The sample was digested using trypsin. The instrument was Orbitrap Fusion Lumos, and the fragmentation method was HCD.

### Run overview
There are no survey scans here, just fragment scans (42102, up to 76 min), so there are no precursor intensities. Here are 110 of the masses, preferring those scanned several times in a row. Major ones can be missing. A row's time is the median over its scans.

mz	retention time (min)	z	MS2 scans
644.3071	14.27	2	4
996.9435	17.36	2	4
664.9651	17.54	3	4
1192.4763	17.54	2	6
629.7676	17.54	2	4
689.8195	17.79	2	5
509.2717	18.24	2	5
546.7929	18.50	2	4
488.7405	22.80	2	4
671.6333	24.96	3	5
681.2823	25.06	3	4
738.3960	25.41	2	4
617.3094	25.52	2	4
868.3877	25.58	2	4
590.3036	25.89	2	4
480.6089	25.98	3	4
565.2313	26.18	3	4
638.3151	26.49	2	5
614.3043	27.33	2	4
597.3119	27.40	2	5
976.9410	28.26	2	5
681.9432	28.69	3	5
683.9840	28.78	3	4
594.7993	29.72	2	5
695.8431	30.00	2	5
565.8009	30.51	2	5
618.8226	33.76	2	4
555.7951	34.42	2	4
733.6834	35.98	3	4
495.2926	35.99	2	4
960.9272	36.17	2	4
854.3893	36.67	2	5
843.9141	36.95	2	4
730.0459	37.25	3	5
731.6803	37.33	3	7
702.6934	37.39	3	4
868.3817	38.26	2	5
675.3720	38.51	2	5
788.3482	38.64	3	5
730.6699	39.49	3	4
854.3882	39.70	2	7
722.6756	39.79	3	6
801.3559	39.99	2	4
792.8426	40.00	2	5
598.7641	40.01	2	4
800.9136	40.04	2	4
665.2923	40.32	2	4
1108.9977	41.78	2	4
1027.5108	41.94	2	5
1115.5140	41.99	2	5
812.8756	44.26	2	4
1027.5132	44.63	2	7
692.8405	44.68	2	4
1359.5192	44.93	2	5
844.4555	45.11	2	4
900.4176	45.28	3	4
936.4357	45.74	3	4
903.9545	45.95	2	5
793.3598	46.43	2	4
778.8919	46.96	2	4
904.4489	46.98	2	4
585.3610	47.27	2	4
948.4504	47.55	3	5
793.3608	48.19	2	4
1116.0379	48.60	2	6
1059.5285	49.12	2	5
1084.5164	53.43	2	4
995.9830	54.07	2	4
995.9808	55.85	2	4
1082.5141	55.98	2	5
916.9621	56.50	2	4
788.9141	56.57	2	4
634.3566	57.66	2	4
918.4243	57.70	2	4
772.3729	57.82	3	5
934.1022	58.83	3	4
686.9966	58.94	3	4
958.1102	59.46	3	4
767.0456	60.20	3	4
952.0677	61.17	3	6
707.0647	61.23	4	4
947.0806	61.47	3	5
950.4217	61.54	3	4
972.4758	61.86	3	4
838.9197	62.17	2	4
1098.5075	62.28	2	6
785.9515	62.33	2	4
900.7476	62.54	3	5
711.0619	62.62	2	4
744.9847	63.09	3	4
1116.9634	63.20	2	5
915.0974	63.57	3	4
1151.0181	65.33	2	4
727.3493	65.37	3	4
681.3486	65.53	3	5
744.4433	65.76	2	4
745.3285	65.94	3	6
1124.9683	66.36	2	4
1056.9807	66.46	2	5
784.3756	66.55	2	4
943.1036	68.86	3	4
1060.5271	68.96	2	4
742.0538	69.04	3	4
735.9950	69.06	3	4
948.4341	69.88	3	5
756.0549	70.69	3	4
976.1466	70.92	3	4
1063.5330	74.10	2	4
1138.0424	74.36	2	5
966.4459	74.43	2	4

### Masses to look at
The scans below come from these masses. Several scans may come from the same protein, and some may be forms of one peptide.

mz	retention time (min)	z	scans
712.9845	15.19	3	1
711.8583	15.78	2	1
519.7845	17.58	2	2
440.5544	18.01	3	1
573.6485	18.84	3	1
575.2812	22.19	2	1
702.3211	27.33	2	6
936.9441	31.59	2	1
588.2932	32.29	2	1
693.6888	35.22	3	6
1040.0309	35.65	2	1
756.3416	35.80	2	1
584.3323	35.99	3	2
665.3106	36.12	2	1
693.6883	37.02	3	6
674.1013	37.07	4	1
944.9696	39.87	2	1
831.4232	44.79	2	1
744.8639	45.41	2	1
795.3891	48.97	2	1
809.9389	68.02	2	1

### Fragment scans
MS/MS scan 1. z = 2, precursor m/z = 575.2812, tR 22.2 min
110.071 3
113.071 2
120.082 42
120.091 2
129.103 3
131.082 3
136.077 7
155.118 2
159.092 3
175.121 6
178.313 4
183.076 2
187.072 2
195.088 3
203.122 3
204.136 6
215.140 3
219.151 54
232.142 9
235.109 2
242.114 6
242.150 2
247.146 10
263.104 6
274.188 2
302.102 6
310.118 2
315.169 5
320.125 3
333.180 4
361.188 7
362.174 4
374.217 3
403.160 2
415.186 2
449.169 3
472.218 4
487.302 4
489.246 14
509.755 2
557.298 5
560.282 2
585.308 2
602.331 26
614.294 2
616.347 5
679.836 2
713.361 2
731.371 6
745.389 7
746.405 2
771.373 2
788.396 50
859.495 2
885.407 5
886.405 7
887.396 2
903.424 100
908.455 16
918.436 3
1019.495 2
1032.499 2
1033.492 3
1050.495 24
Putative peptide: M[Oxidation]ATVQ[Deamidated]QLEGR
Assignment confidence: 0.55
Competing matches: M[Oxidation]ATVQ[Deamidated]LQEGR (confidence 0.10); other (confidence 0.35)
Two adjacent residues could be the other way round.
Labelled peaks (top candidate):
* 175.121 = y1
* 232.142 = y2
* 361.188 = y3
* 602.331 = y5
* 731.371 = y6
* 320.125 = b3
* 918.436 = b8
* 585.308 = y5-NH3
* 713.361 = y6-H2O
* 771.373 = b7-H2O

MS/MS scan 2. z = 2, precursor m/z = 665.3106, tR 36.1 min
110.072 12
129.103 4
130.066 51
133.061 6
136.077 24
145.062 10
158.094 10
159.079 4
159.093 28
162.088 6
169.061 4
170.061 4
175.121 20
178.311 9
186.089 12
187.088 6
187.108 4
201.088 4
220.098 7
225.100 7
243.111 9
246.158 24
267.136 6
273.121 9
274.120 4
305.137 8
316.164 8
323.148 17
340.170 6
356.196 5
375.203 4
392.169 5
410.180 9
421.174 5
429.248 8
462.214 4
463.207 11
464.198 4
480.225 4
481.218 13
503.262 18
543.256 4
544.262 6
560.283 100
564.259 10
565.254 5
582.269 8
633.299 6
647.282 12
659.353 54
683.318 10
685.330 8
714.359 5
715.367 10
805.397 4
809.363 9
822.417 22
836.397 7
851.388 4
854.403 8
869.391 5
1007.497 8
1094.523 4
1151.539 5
Putative peptide: QGPDSERGGEAAR
Assignment confidence: 0.90
Competing matches: nothing close
Labelled peaks:
* 175.121 = y1
* 246.158 = y2
* 503.262 = y5
* 560.283 = y6
* 186.089 = b2
* 543.256 = y6-NH3
* 564.259 = y11-NH3++
* 169.061 = b2-NH3
* 809.363 = b8-H2O
* 158.094 = a2

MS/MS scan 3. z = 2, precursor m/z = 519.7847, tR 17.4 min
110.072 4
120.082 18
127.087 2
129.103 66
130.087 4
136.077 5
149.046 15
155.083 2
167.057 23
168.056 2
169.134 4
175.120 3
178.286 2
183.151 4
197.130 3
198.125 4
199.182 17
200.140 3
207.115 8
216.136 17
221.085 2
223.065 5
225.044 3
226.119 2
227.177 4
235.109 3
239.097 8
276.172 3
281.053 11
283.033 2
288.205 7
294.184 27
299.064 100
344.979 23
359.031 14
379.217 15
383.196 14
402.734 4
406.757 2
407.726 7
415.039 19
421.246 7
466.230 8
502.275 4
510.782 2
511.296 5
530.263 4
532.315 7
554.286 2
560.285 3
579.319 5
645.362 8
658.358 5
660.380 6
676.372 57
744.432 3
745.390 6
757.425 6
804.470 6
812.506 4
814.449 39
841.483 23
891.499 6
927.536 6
Putative peptide: FSKPIGDFK
Assignment confidence: 0.99
Competing matches: nothing close
Labelled peaks:
* 294.184 = y2
* 466.230 = y4
* 579.319 = y5
* 676.372 = y6
* 804.470 = y7
* 402.734 = y7++
* 891.499 = y8
* 235.109 = b2
* 745.390 = b7
* 129.103 = y1-H2O
* 130.087 = y1-NH3
* 276.172 = y2-H2O
* 658.358 = y6-H2O
* 207.115 = a2
* 510.782 = precursor-H2O++
* 383.196 = internal PIGD
* 530.263 = internal PIGDF
* 120.082 = imm. F

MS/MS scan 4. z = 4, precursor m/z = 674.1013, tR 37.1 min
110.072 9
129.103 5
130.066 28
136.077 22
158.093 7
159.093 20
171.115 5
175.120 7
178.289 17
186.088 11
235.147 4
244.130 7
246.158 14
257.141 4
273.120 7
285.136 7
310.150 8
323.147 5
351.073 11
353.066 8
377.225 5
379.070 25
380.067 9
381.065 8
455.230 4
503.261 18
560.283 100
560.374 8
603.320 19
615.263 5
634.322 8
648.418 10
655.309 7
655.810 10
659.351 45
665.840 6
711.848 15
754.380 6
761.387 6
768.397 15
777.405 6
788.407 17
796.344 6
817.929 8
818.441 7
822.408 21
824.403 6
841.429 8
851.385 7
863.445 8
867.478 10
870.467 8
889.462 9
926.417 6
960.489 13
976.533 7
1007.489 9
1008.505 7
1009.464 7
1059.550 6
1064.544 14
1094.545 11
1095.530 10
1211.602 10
Putative peptide: TAHLDEEVNKGDILVVATGQPEMVK
Assignment confidence: 0.99
Competing matches: nothing close
Labelled peaks:
* 377.225 = y3
* 603.320 = y5
* 788.407 = y7
* 889.462 = y8
* 960.489 = y9
* 1059.550 = y10
* 310.150 = b3
* 796.344 = b7
* 1009.464 = b9
* 655.309 = b12++
* 711.848 = b13++
* 768.397 = b14++
* 817.929 = b15++
* 867.478 = b16++
* 1094.545 = b21++
* 129.103 = y1-H2O
* 560.283 = b10-H2O++
* 110.072 = imm. H
* 655.810 = b12++ isotope

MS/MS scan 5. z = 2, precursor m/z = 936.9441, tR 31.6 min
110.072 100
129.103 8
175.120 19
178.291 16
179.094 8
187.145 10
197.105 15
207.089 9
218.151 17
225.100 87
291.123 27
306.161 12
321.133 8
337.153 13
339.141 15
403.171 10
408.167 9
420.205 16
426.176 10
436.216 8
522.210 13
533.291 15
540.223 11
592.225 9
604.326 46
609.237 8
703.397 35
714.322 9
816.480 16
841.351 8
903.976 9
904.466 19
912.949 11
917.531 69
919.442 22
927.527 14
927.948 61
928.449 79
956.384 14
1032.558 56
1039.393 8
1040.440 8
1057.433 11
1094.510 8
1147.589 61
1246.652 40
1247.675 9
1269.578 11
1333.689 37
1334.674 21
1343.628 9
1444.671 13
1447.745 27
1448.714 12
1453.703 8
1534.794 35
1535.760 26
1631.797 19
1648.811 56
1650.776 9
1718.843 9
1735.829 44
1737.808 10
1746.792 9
Putative peptide: HSNSNSVDDTIVALNMR
Assignment confidence: 0.99
Competing matches: nothing close
Labelled peaks:
* 175.120 = y1
* 306.161 = y2
* 420.205 = y3
* 533.291 = y4
* 604.326 = y5
* 703.397 = y6
* 816.480 = y7
* 917.531 = y8
* 1032.558 = y9
* 1147.589 = y10
* 1246.652 = y11
* 1333.689 = y12
* 1447.745 = y13
* 1648.811 = y15
* 1735.829 = y16
* 225.100 = b2
* 339.141 = b3
* 426.176 = b4
* 540.223 = b5
* 841.351 = b8
* 956.384 = b9
* 1057.433 = b10
* 1269.578 = b12
* 1453.703 = b14
* 1631.797 = y15-NH3
* 207.089 = b2-H2O
* 321.133 = b3-H2O
* 408.167 = b4-H2O
* 522.210 = b5-H2O
* 609.237 = b6-H2O
* 197.105 = a2
* 927.948 = precursor-H2O++
* 928.449 = precursor-NH3++
* 110.072 = imm. H

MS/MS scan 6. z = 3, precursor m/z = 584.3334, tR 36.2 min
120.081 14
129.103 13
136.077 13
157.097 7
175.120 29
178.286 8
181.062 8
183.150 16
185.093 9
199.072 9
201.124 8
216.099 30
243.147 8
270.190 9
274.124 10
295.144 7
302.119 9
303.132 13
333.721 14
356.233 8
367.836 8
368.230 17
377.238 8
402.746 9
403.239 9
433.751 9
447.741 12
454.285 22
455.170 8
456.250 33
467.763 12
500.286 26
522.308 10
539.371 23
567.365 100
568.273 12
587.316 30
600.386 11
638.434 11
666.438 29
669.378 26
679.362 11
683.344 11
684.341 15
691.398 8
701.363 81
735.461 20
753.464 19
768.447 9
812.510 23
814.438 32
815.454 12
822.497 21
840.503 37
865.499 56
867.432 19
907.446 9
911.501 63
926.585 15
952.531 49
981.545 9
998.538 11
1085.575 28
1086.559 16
Putative peptide: RIPSIVSSPLNSPLDR
Assignment confidence: 0.99
Competing matches: nothing close
Labelled peaks:
* 175.120 = y1
* 403.239 = y3
* 500.286 = y4
* 587.316 = y5
* 701.363 = y6
* 814.438 = y7
* 911.501 = y8
* 456.250 = y8++
* 998.538 = y9
* 1085.575 = y10
* 270.190 = b2
* 454.285 = b4
* 567.365 = b5
* 666.438 = b6
* 333.721 = b6++
* 753.464 = b7
* 377.238 = b7++
* 840.503 = b8
* 683.344 = y6-H2O
* 684.341 = y6-NH3
* 447.741 = y8-NH3++
* 735.461 = b7-H2O
* 368.230 = b7-H2O++
* 822.497 = b8-H2O
* 539.371 = a5
* 812.510 = a8
* 157.097 = internal PS-CO
* 185.093 = internal PS
* 201.124 = internal SI

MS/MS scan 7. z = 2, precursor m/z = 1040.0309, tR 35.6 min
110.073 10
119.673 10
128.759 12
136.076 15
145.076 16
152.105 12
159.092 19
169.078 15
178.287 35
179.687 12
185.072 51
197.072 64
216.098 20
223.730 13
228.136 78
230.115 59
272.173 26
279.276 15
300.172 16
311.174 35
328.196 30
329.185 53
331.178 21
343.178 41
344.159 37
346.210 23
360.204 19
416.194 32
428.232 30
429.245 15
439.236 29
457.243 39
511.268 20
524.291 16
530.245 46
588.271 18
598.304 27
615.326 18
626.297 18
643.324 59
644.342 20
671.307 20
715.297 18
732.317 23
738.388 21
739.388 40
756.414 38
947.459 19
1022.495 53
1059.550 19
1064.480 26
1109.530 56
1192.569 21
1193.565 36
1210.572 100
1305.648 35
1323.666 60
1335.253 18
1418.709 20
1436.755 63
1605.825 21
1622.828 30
Putative peptide: [Gln->pyro-Glu]-QSLAQAAAQEAGTLLDAGQPR
Assignment confidence: 0.80
Competing matches: other (confidence 0.20)
Labelled peaks:
* 272.173 = y2
* 457.243 = y4
* 643.324 = y6
* 756.414 = y7
* 1109.530 = b12
* 1210.572 = b13
* 1323.666 = b14
* 1436.755 = b15
* 1622.828 = b17
* 511.268 = y5-NH3
* 626.297 = y6-NH3
* 738.388 = y7-H2O
* 739.388 = y7-NH3
* 1192.569 = b13-H2O
* 1193.565 = b13-NH3
* 1305.648 = b14-H2O
* 1418.709 = b15-H2O
* 230.115 = internal AGT

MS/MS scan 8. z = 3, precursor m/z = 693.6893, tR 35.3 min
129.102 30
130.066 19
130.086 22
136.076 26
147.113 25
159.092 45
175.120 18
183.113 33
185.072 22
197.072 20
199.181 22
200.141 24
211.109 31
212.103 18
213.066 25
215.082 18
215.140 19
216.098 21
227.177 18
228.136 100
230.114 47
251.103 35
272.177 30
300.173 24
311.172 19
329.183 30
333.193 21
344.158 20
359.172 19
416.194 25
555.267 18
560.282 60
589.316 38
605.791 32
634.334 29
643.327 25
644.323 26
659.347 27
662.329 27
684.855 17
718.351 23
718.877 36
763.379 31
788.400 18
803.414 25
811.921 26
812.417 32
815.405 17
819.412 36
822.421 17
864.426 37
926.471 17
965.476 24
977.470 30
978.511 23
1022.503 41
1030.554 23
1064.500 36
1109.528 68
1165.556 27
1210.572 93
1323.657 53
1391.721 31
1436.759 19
Putative peptide: [Gln->pyro-Glu]-QSLAQAAAQEAGTLLDAGQPR
Assignment confidence: 0.45
Competing matches: other (confidence 0.55)
Labelled peaks:
* 175.120 = y1
* 272.177 = y2
* 643.327 = y6
* 1109.528 = b12
* 1210.572 = b13
* 1323.657 = b14
* 1436.759 = b15

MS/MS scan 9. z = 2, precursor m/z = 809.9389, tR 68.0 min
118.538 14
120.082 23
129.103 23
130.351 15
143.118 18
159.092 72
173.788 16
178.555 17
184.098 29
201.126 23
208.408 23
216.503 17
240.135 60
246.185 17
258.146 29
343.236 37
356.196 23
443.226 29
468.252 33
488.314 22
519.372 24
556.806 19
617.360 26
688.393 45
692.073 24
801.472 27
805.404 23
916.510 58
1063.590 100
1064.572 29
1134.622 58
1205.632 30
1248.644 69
Putative peptide: LSGLNAFDIAEELVK
Assignment confidence: 0.99
Competing matches: nothing close
Labelled peaks:
* 246.185 = y2
* 488.314 = y4
* 617.360 = y5
* 688.393 = y6
* 801.472 = y7
* 916.510 = y8
* 1063.590 = y9
* 1134.622 = y10
* 1248.644 = y11
* 201.126 = b2
* 258.146 = b3
* 129.103 = y1-H2O
* 240.135 = b3-H2O
* 468.252 = b5-NH3
* 356.196 = internal GLNA
* 120.082 = imm. F

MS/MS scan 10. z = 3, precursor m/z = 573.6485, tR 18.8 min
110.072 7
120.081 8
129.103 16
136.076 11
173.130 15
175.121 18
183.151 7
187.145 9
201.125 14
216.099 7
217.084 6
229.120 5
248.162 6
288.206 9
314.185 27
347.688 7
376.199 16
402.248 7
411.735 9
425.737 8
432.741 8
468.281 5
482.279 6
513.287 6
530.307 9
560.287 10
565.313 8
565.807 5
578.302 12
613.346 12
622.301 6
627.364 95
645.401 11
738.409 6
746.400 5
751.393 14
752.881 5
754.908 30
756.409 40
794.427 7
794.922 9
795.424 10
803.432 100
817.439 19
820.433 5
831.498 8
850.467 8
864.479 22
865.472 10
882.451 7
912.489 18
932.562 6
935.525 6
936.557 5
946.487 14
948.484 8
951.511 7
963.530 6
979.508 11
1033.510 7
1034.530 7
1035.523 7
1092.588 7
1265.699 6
Putative peptide: LPSRPGAQGVEPQNLR
Assignment confidence: 0.99
Competing matches: nothing close
Labelled peaks:
* 175.121 = y1
* 288.206 = y2
* 402.248 = y3
* 530.307 = y4
* 627.364 = y5
* 314.185 = y5++
* 756.409 = y6
* 912.489 = y8
* 754.908 = y14++
* 803.432 = y15++
* 864.479 = b9
* 432.741 = b9++
* 482.279 = b10++
* 1092.588 = b11
* 513.287 = y4-NH3
* 746.400 = y14-NH3++
* 794.427 = y15-H2O++
* 794.922 = y15-NH3++
* 183.151 = a2
* 229.120 = internal VE
* 795.424 = y15-NH3++ isotope
Probable co-eluting peptide: LSEGFSIHTR, charge 2, m/z 573.80; its peaks: b2 201.125, y5 613.346, y7 817.439, y8 946.487, y9 1033.510

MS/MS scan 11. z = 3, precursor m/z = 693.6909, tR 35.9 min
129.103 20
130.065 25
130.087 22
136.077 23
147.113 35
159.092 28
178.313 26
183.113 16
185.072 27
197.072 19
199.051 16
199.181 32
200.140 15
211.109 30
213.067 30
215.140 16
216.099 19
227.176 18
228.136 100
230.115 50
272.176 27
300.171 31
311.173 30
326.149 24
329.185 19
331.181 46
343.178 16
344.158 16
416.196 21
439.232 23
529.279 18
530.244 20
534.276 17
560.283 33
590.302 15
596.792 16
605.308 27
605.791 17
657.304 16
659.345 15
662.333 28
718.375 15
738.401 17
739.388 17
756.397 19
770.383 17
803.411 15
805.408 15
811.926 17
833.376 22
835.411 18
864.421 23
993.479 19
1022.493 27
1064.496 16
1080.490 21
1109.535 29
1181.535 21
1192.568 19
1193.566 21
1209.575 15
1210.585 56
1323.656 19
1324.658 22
Putative peptide: unknown

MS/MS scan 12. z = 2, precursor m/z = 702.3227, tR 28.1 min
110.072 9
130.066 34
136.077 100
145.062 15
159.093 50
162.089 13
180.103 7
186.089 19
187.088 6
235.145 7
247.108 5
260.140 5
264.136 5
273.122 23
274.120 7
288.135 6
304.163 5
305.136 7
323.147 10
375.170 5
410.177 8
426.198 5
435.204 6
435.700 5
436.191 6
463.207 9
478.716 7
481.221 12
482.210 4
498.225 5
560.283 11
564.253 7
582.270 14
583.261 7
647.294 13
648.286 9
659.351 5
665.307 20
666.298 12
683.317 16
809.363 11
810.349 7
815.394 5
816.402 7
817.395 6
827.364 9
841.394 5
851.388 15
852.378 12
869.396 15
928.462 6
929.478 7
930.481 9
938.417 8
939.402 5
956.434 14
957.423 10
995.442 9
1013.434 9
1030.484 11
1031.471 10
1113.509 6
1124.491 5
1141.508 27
Putative peptide: M[Oxidation]ISDPVYFMER
Assignment confidence: 0.90
Competing matches: nothing close
Labelled peaks:
* 304.163 = y2
* 435.204 = y3
* 582.270 = y4
* 564.253 = y4-H2O
* 827.364 = y6-NH3
* 136.077 = imm. Y

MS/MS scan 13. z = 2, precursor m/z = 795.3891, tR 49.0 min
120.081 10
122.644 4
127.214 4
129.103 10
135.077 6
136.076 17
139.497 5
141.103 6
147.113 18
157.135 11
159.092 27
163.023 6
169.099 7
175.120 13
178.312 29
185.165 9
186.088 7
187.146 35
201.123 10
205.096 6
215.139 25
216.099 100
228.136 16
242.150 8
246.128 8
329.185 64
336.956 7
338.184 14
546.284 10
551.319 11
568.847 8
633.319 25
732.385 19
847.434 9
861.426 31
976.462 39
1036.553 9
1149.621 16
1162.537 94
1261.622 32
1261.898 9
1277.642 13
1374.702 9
Putative peptide: TNLVWDEVSGQWR
Assignment confidence: 0.99
Competing matches: nothing close
Labelled peaks:
* 175.120 = y1
* 546.284 = y4
* 633.319 = y5
* 732.385 = y6
* 861.426 = y7
* 976.462 = y8
* 1162.537 = y9
* 1261.622 = y10
* 1374.702 = y11
* 216.099 = b2
* 329.185 = b3
* 186.088 = internal GQ
* 228.136 = internal NL
* 159.092 = imm. W

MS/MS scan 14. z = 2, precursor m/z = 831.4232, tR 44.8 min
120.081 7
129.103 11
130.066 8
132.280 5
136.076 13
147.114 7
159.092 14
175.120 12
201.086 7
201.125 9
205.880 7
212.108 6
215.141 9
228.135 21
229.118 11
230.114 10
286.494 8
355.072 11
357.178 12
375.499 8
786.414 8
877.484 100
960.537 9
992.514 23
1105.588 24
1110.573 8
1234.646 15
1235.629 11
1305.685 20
Putative peptide: GAVEAELDPVEYTLR
Assignment confidence: 0.99
Competing matches: nothing close
Labelled peaks:
* 175.120 = y1
* 877.484 = y7
* 992.514 = y8
* 1105.588 = y9
* 1234.646 = y10
* 1305.685 = y11
* 228.135 = b3
* 357.178 = b4
* 201.086 = internal EA
* 201.125 = internal VE-CO
* 215.141 = internal TL
* 229.118 = internal VE
* 136.076 = imm. Y

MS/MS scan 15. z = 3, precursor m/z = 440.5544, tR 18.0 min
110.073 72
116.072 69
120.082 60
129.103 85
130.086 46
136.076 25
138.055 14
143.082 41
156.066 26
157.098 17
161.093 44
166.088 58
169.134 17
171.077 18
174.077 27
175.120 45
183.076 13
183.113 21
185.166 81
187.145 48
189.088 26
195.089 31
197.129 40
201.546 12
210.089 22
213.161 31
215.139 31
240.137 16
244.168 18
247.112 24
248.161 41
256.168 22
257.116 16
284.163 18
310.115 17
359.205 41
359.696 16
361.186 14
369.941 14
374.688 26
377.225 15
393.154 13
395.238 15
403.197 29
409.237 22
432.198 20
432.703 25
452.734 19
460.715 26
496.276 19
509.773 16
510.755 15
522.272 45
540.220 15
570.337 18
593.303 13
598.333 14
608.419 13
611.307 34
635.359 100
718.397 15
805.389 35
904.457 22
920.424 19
Putative peptide: no confident match

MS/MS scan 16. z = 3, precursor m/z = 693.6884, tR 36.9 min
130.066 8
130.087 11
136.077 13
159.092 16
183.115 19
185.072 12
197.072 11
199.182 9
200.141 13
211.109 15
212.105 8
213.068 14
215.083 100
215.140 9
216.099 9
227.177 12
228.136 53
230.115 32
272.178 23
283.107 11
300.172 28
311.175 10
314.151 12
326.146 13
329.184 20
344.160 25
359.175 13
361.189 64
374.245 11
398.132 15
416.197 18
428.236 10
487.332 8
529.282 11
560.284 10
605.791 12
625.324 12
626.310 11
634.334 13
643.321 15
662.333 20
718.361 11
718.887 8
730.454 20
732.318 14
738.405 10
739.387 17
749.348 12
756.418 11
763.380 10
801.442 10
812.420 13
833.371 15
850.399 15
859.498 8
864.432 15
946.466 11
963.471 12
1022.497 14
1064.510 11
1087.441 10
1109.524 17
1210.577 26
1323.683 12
Putative peptide: QSLAQ[Ammonia-loss]AAAQEAGTLLDAGQPR
Assignment confidence: 0.20
Competing matches: QSLAQAAAQ[Ammonia-loss]EAGTLLDAGQPR (confidence 0.20); other (confidence 0.60)
The doubt is over which residue is modified.
Labelled peaks (top candidate):
* 643.321 = y6
* 216.099 = b2
* 329.184 = b3
* 1109.524 = b12
* 1210.577 = b13
* 311.175 = b3-H2O

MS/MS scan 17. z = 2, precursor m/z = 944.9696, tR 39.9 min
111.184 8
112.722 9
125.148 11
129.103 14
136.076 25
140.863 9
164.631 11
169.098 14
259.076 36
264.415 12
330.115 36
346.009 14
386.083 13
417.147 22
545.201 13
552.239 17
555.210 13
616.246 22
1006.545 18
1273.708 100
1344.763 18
Putative peptide: [Gln->pyro-Glu]-QM[Oxidation]ASQAPAVNTLTESTLK
Assignment confidence: 0.90
Competing matches: nothing close
Labelled peaks:
* 1006.545 = y9
* 1273.708 = y12
* 1344.763 = y13
* 259.076 = b2
* 330.115 = b3
* 417.147 = b4
* 545.201 = b5
* 616.246 = b6
* 129.103 = y1-H2O
* 169.098 = internal AP

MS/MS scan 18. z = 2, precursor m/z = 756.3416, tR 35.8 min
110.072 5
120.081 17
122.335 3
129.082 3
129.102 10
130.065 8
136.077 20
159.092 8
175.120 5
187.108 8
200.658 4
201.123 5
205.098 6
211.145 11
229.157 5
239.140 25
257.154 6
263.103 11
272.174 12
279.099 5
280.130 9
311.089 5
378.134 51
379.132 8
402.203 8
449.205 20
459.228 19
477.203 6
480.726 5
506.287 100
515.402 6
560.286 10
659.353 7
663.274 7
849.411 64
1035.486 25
Putative peptide: FDDVWPMDPHPR
Assignment confidence: 0.99
Competing matches: nothing close
Labelled peaks:
* 175.120 = y1
* 272.174 = y2
* 506.287 = y4
* 849.411 = y7
* 1035.486 = y8
* 263.103 = b2
* 378.134 = b3
* 477.203 = b4
* 663.274 = b5
* 449.205 = a4
* 110.072 = imm. H
* 120.081 = imm. F
* 159.092 = imm. W

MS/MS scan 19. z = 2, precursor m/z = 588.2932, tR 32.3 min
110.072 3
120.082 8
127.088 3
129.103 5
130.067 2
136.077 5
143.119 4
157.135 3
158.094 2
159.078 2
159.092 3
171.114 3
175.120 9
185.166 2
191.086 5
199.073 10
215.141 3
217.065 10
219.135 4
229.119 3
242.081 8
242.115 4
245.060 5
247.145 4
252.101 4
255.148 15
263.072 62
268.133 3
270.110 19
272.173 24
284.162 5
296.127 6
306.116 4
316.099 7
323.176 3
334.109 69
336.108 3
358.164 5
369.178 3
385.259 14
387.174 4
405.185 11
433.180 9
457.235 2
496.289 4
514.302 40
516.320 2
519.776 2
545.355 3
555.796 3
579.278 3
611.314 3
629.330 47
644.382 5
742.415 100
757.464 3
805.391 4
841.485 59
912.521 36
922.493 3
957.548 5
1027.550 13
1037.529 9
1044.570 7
Putative peptide: not identified

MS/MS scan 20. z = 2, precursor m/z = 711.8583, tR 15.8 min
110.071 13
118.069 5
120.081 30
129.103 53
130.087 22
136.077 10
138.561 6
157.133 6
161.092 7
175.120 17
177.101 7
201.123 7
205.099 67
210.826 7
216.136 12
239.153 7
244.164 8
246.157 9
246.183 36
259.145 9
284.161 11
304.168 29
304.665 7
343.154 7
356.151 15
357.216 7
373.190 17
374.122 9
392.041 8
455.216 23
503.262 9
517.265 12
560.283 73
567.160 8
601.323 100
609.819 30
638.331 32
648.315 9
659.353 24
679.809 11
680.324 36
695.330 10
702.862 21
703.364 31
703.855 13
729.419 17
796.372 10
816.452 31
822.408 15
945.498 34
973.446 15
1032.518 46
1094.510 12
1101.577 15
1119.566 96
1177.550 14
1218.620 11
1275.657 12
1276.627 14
Putative peptide: FGVSSESKPEEVK
Assignment confidence: 0.99
Competing matches: nothing close
Labelled peaks:
* 246.183 = y2
* 601.323 = y5
* 729.419 = y6
* 816.452 = y7
* 945.498 = y8
* 1032.518 = y9
* 1119.566 = y10
* 560.283 = y10++
* 1218.620 = y11
* 609.819 = y11++
* 1275.657 = y12
* 638.331 = y12++
* 205.099 = b2
* 304.168 = b3
* 822.408 = b8
* 1177.550 = b11
* 1276.627 = b12
* 129.103 = y1-H2O
* 130.087 = y1-NH3
* 357.216 = y3-H2O
* 373.190 = b4-H2O
* 177.101 = a2
* 702.862 = precursor-H2O++
* 216.136 = internal SK
* 455.216 = internal PEEV
* 120.081 = imm. F
* 703.364 = precursor-H2O++ isotope

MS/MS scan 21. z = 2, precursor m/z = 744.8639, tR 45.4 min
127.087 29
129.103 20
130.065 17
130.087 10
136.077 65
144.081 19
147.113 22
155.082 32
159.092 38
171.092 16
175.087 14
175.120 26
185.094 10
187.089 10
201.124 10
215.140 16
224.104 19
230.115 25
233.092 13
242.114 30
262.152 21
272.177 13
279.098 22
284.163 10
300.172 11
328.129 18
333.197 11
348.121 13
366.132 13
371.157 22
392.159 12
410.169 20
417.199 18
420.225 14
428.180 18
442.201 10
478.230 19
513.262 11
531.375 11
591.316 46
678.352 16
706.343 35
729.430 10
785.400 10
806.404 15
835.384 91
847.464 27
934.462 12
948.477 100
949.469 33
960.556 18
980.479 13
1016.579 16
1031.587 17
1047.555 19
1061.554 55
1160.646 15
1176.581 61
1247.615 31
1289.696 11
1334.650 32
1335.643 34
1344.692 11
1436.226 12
Putative peptide: GPSADLLEDLSESR
Assignment confidence: 0.99
Competing matches: nothing close
Labelled peaks:
* 175.120 = y1
* 262.152 = y2
* 478.230 = y4
* 591.316 = y5
* 706.343 = y6
* 835.384 = y7
* 948.477 = y8
* 1061.554 = y9
* 1176.581 = y10
* 1247.615 = y11
* 1334.650 = y12
* 155.082 = b2
* 242.114 = b3
* 428.180 = b5
* 224.104 = b3-H2O
* 410.169 = b5-H2O
* 127.087 = a2
* 185.094 = internal PS
* 201.124 = internal LS
* 371.157 = internal PSAD
* 417.199 = internal LSES
* 1335.643 = y12 isotope

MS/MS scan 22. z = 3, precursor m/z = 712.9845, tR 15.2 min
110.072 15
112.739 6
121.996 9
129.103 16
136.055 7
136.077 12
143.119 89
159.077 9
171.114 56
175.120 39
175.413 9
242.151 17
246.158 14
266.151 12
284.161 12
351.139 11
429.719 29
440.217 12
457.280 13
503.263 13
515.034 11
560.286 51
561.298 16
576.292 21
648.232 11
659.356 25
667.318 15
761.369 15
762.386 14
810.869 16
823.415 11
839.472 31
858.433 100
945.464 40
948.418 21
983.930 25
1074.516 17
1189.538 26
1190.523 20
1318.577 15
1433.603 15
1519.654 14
Putative peptide: AVASSTTSNEDESPGQTYHR
Assignment confidence: 0.99
Competing matches: nothing close
Labelled peaks:
* 175.120 = y1
* 576.292 = y4
* 761.369 = y6
* 858.433 = y7
* 429.719 = y7++
* 945.464 = y8
* 1074.516 = y9
* 1189.538 = y10
* 1318.577 = y11
* 1519.654 = y13
* 810.869 = y14++
* 983.930 = y18++
* 171.114 = b2
* 242.151 = b3
* 948.418 = b10
* 1433.603 = b15
* 143.119 = a2
* 159.077 = internal AS
* 110.072 = imm. H
* 136.077 = imm. Y

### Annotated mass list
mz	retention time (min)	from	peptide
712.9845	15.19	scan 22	AVASSTTSNEDESPGQTYHR
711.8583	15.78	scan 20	FGVSSESKPEEVK
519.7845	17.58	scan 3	FSKPIGDFK
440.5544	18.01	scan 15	unassigned
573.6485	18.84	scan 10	LPSRPGAQGVEPQNLR
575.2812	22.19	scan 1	M[Oxidation]ATVQ[Deamidated]QLEGR (uncertain)
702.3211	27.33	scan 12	M[Oxidation]ISDPVYFMER
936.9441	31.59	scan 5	HSNSNSVDDTIVALNMR
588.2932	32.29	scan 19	unassigned
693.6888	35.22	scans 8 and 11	[Gln->pyro-Glu]-QSLAQAAAQEAGTLLDAGQPR (only a guess)
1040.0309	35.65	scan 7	[Gln->pyro-Glu]-QSLAQAAAQEAGTLLDAGQPR (uncertain)
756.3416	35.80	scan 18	FDDVWPMDPHPR
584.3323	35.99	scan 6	RIPSIVSSPLNSPLDR
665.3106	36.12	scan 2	QGPDSERGGEAAR
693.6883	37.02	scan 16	QSLAQ[Ammonia-loss]AAAQEAGTLLDAGQPR (only a guess)
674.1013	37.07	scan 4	TAHLDEEVNKGDILVVATGQPEMVK
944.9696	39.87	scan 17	[Gln->pyro-Glu]-QM[Oxidation]ASQAPAVNTLTESTLK
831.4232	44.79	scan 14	GAVEAELDPVEYTLR
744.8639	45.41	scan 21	GPSADLLEDLSESR
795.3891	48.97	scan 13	TNLVWDEVSGQWR
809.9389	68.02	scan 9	LSGLNAFDIAEELVK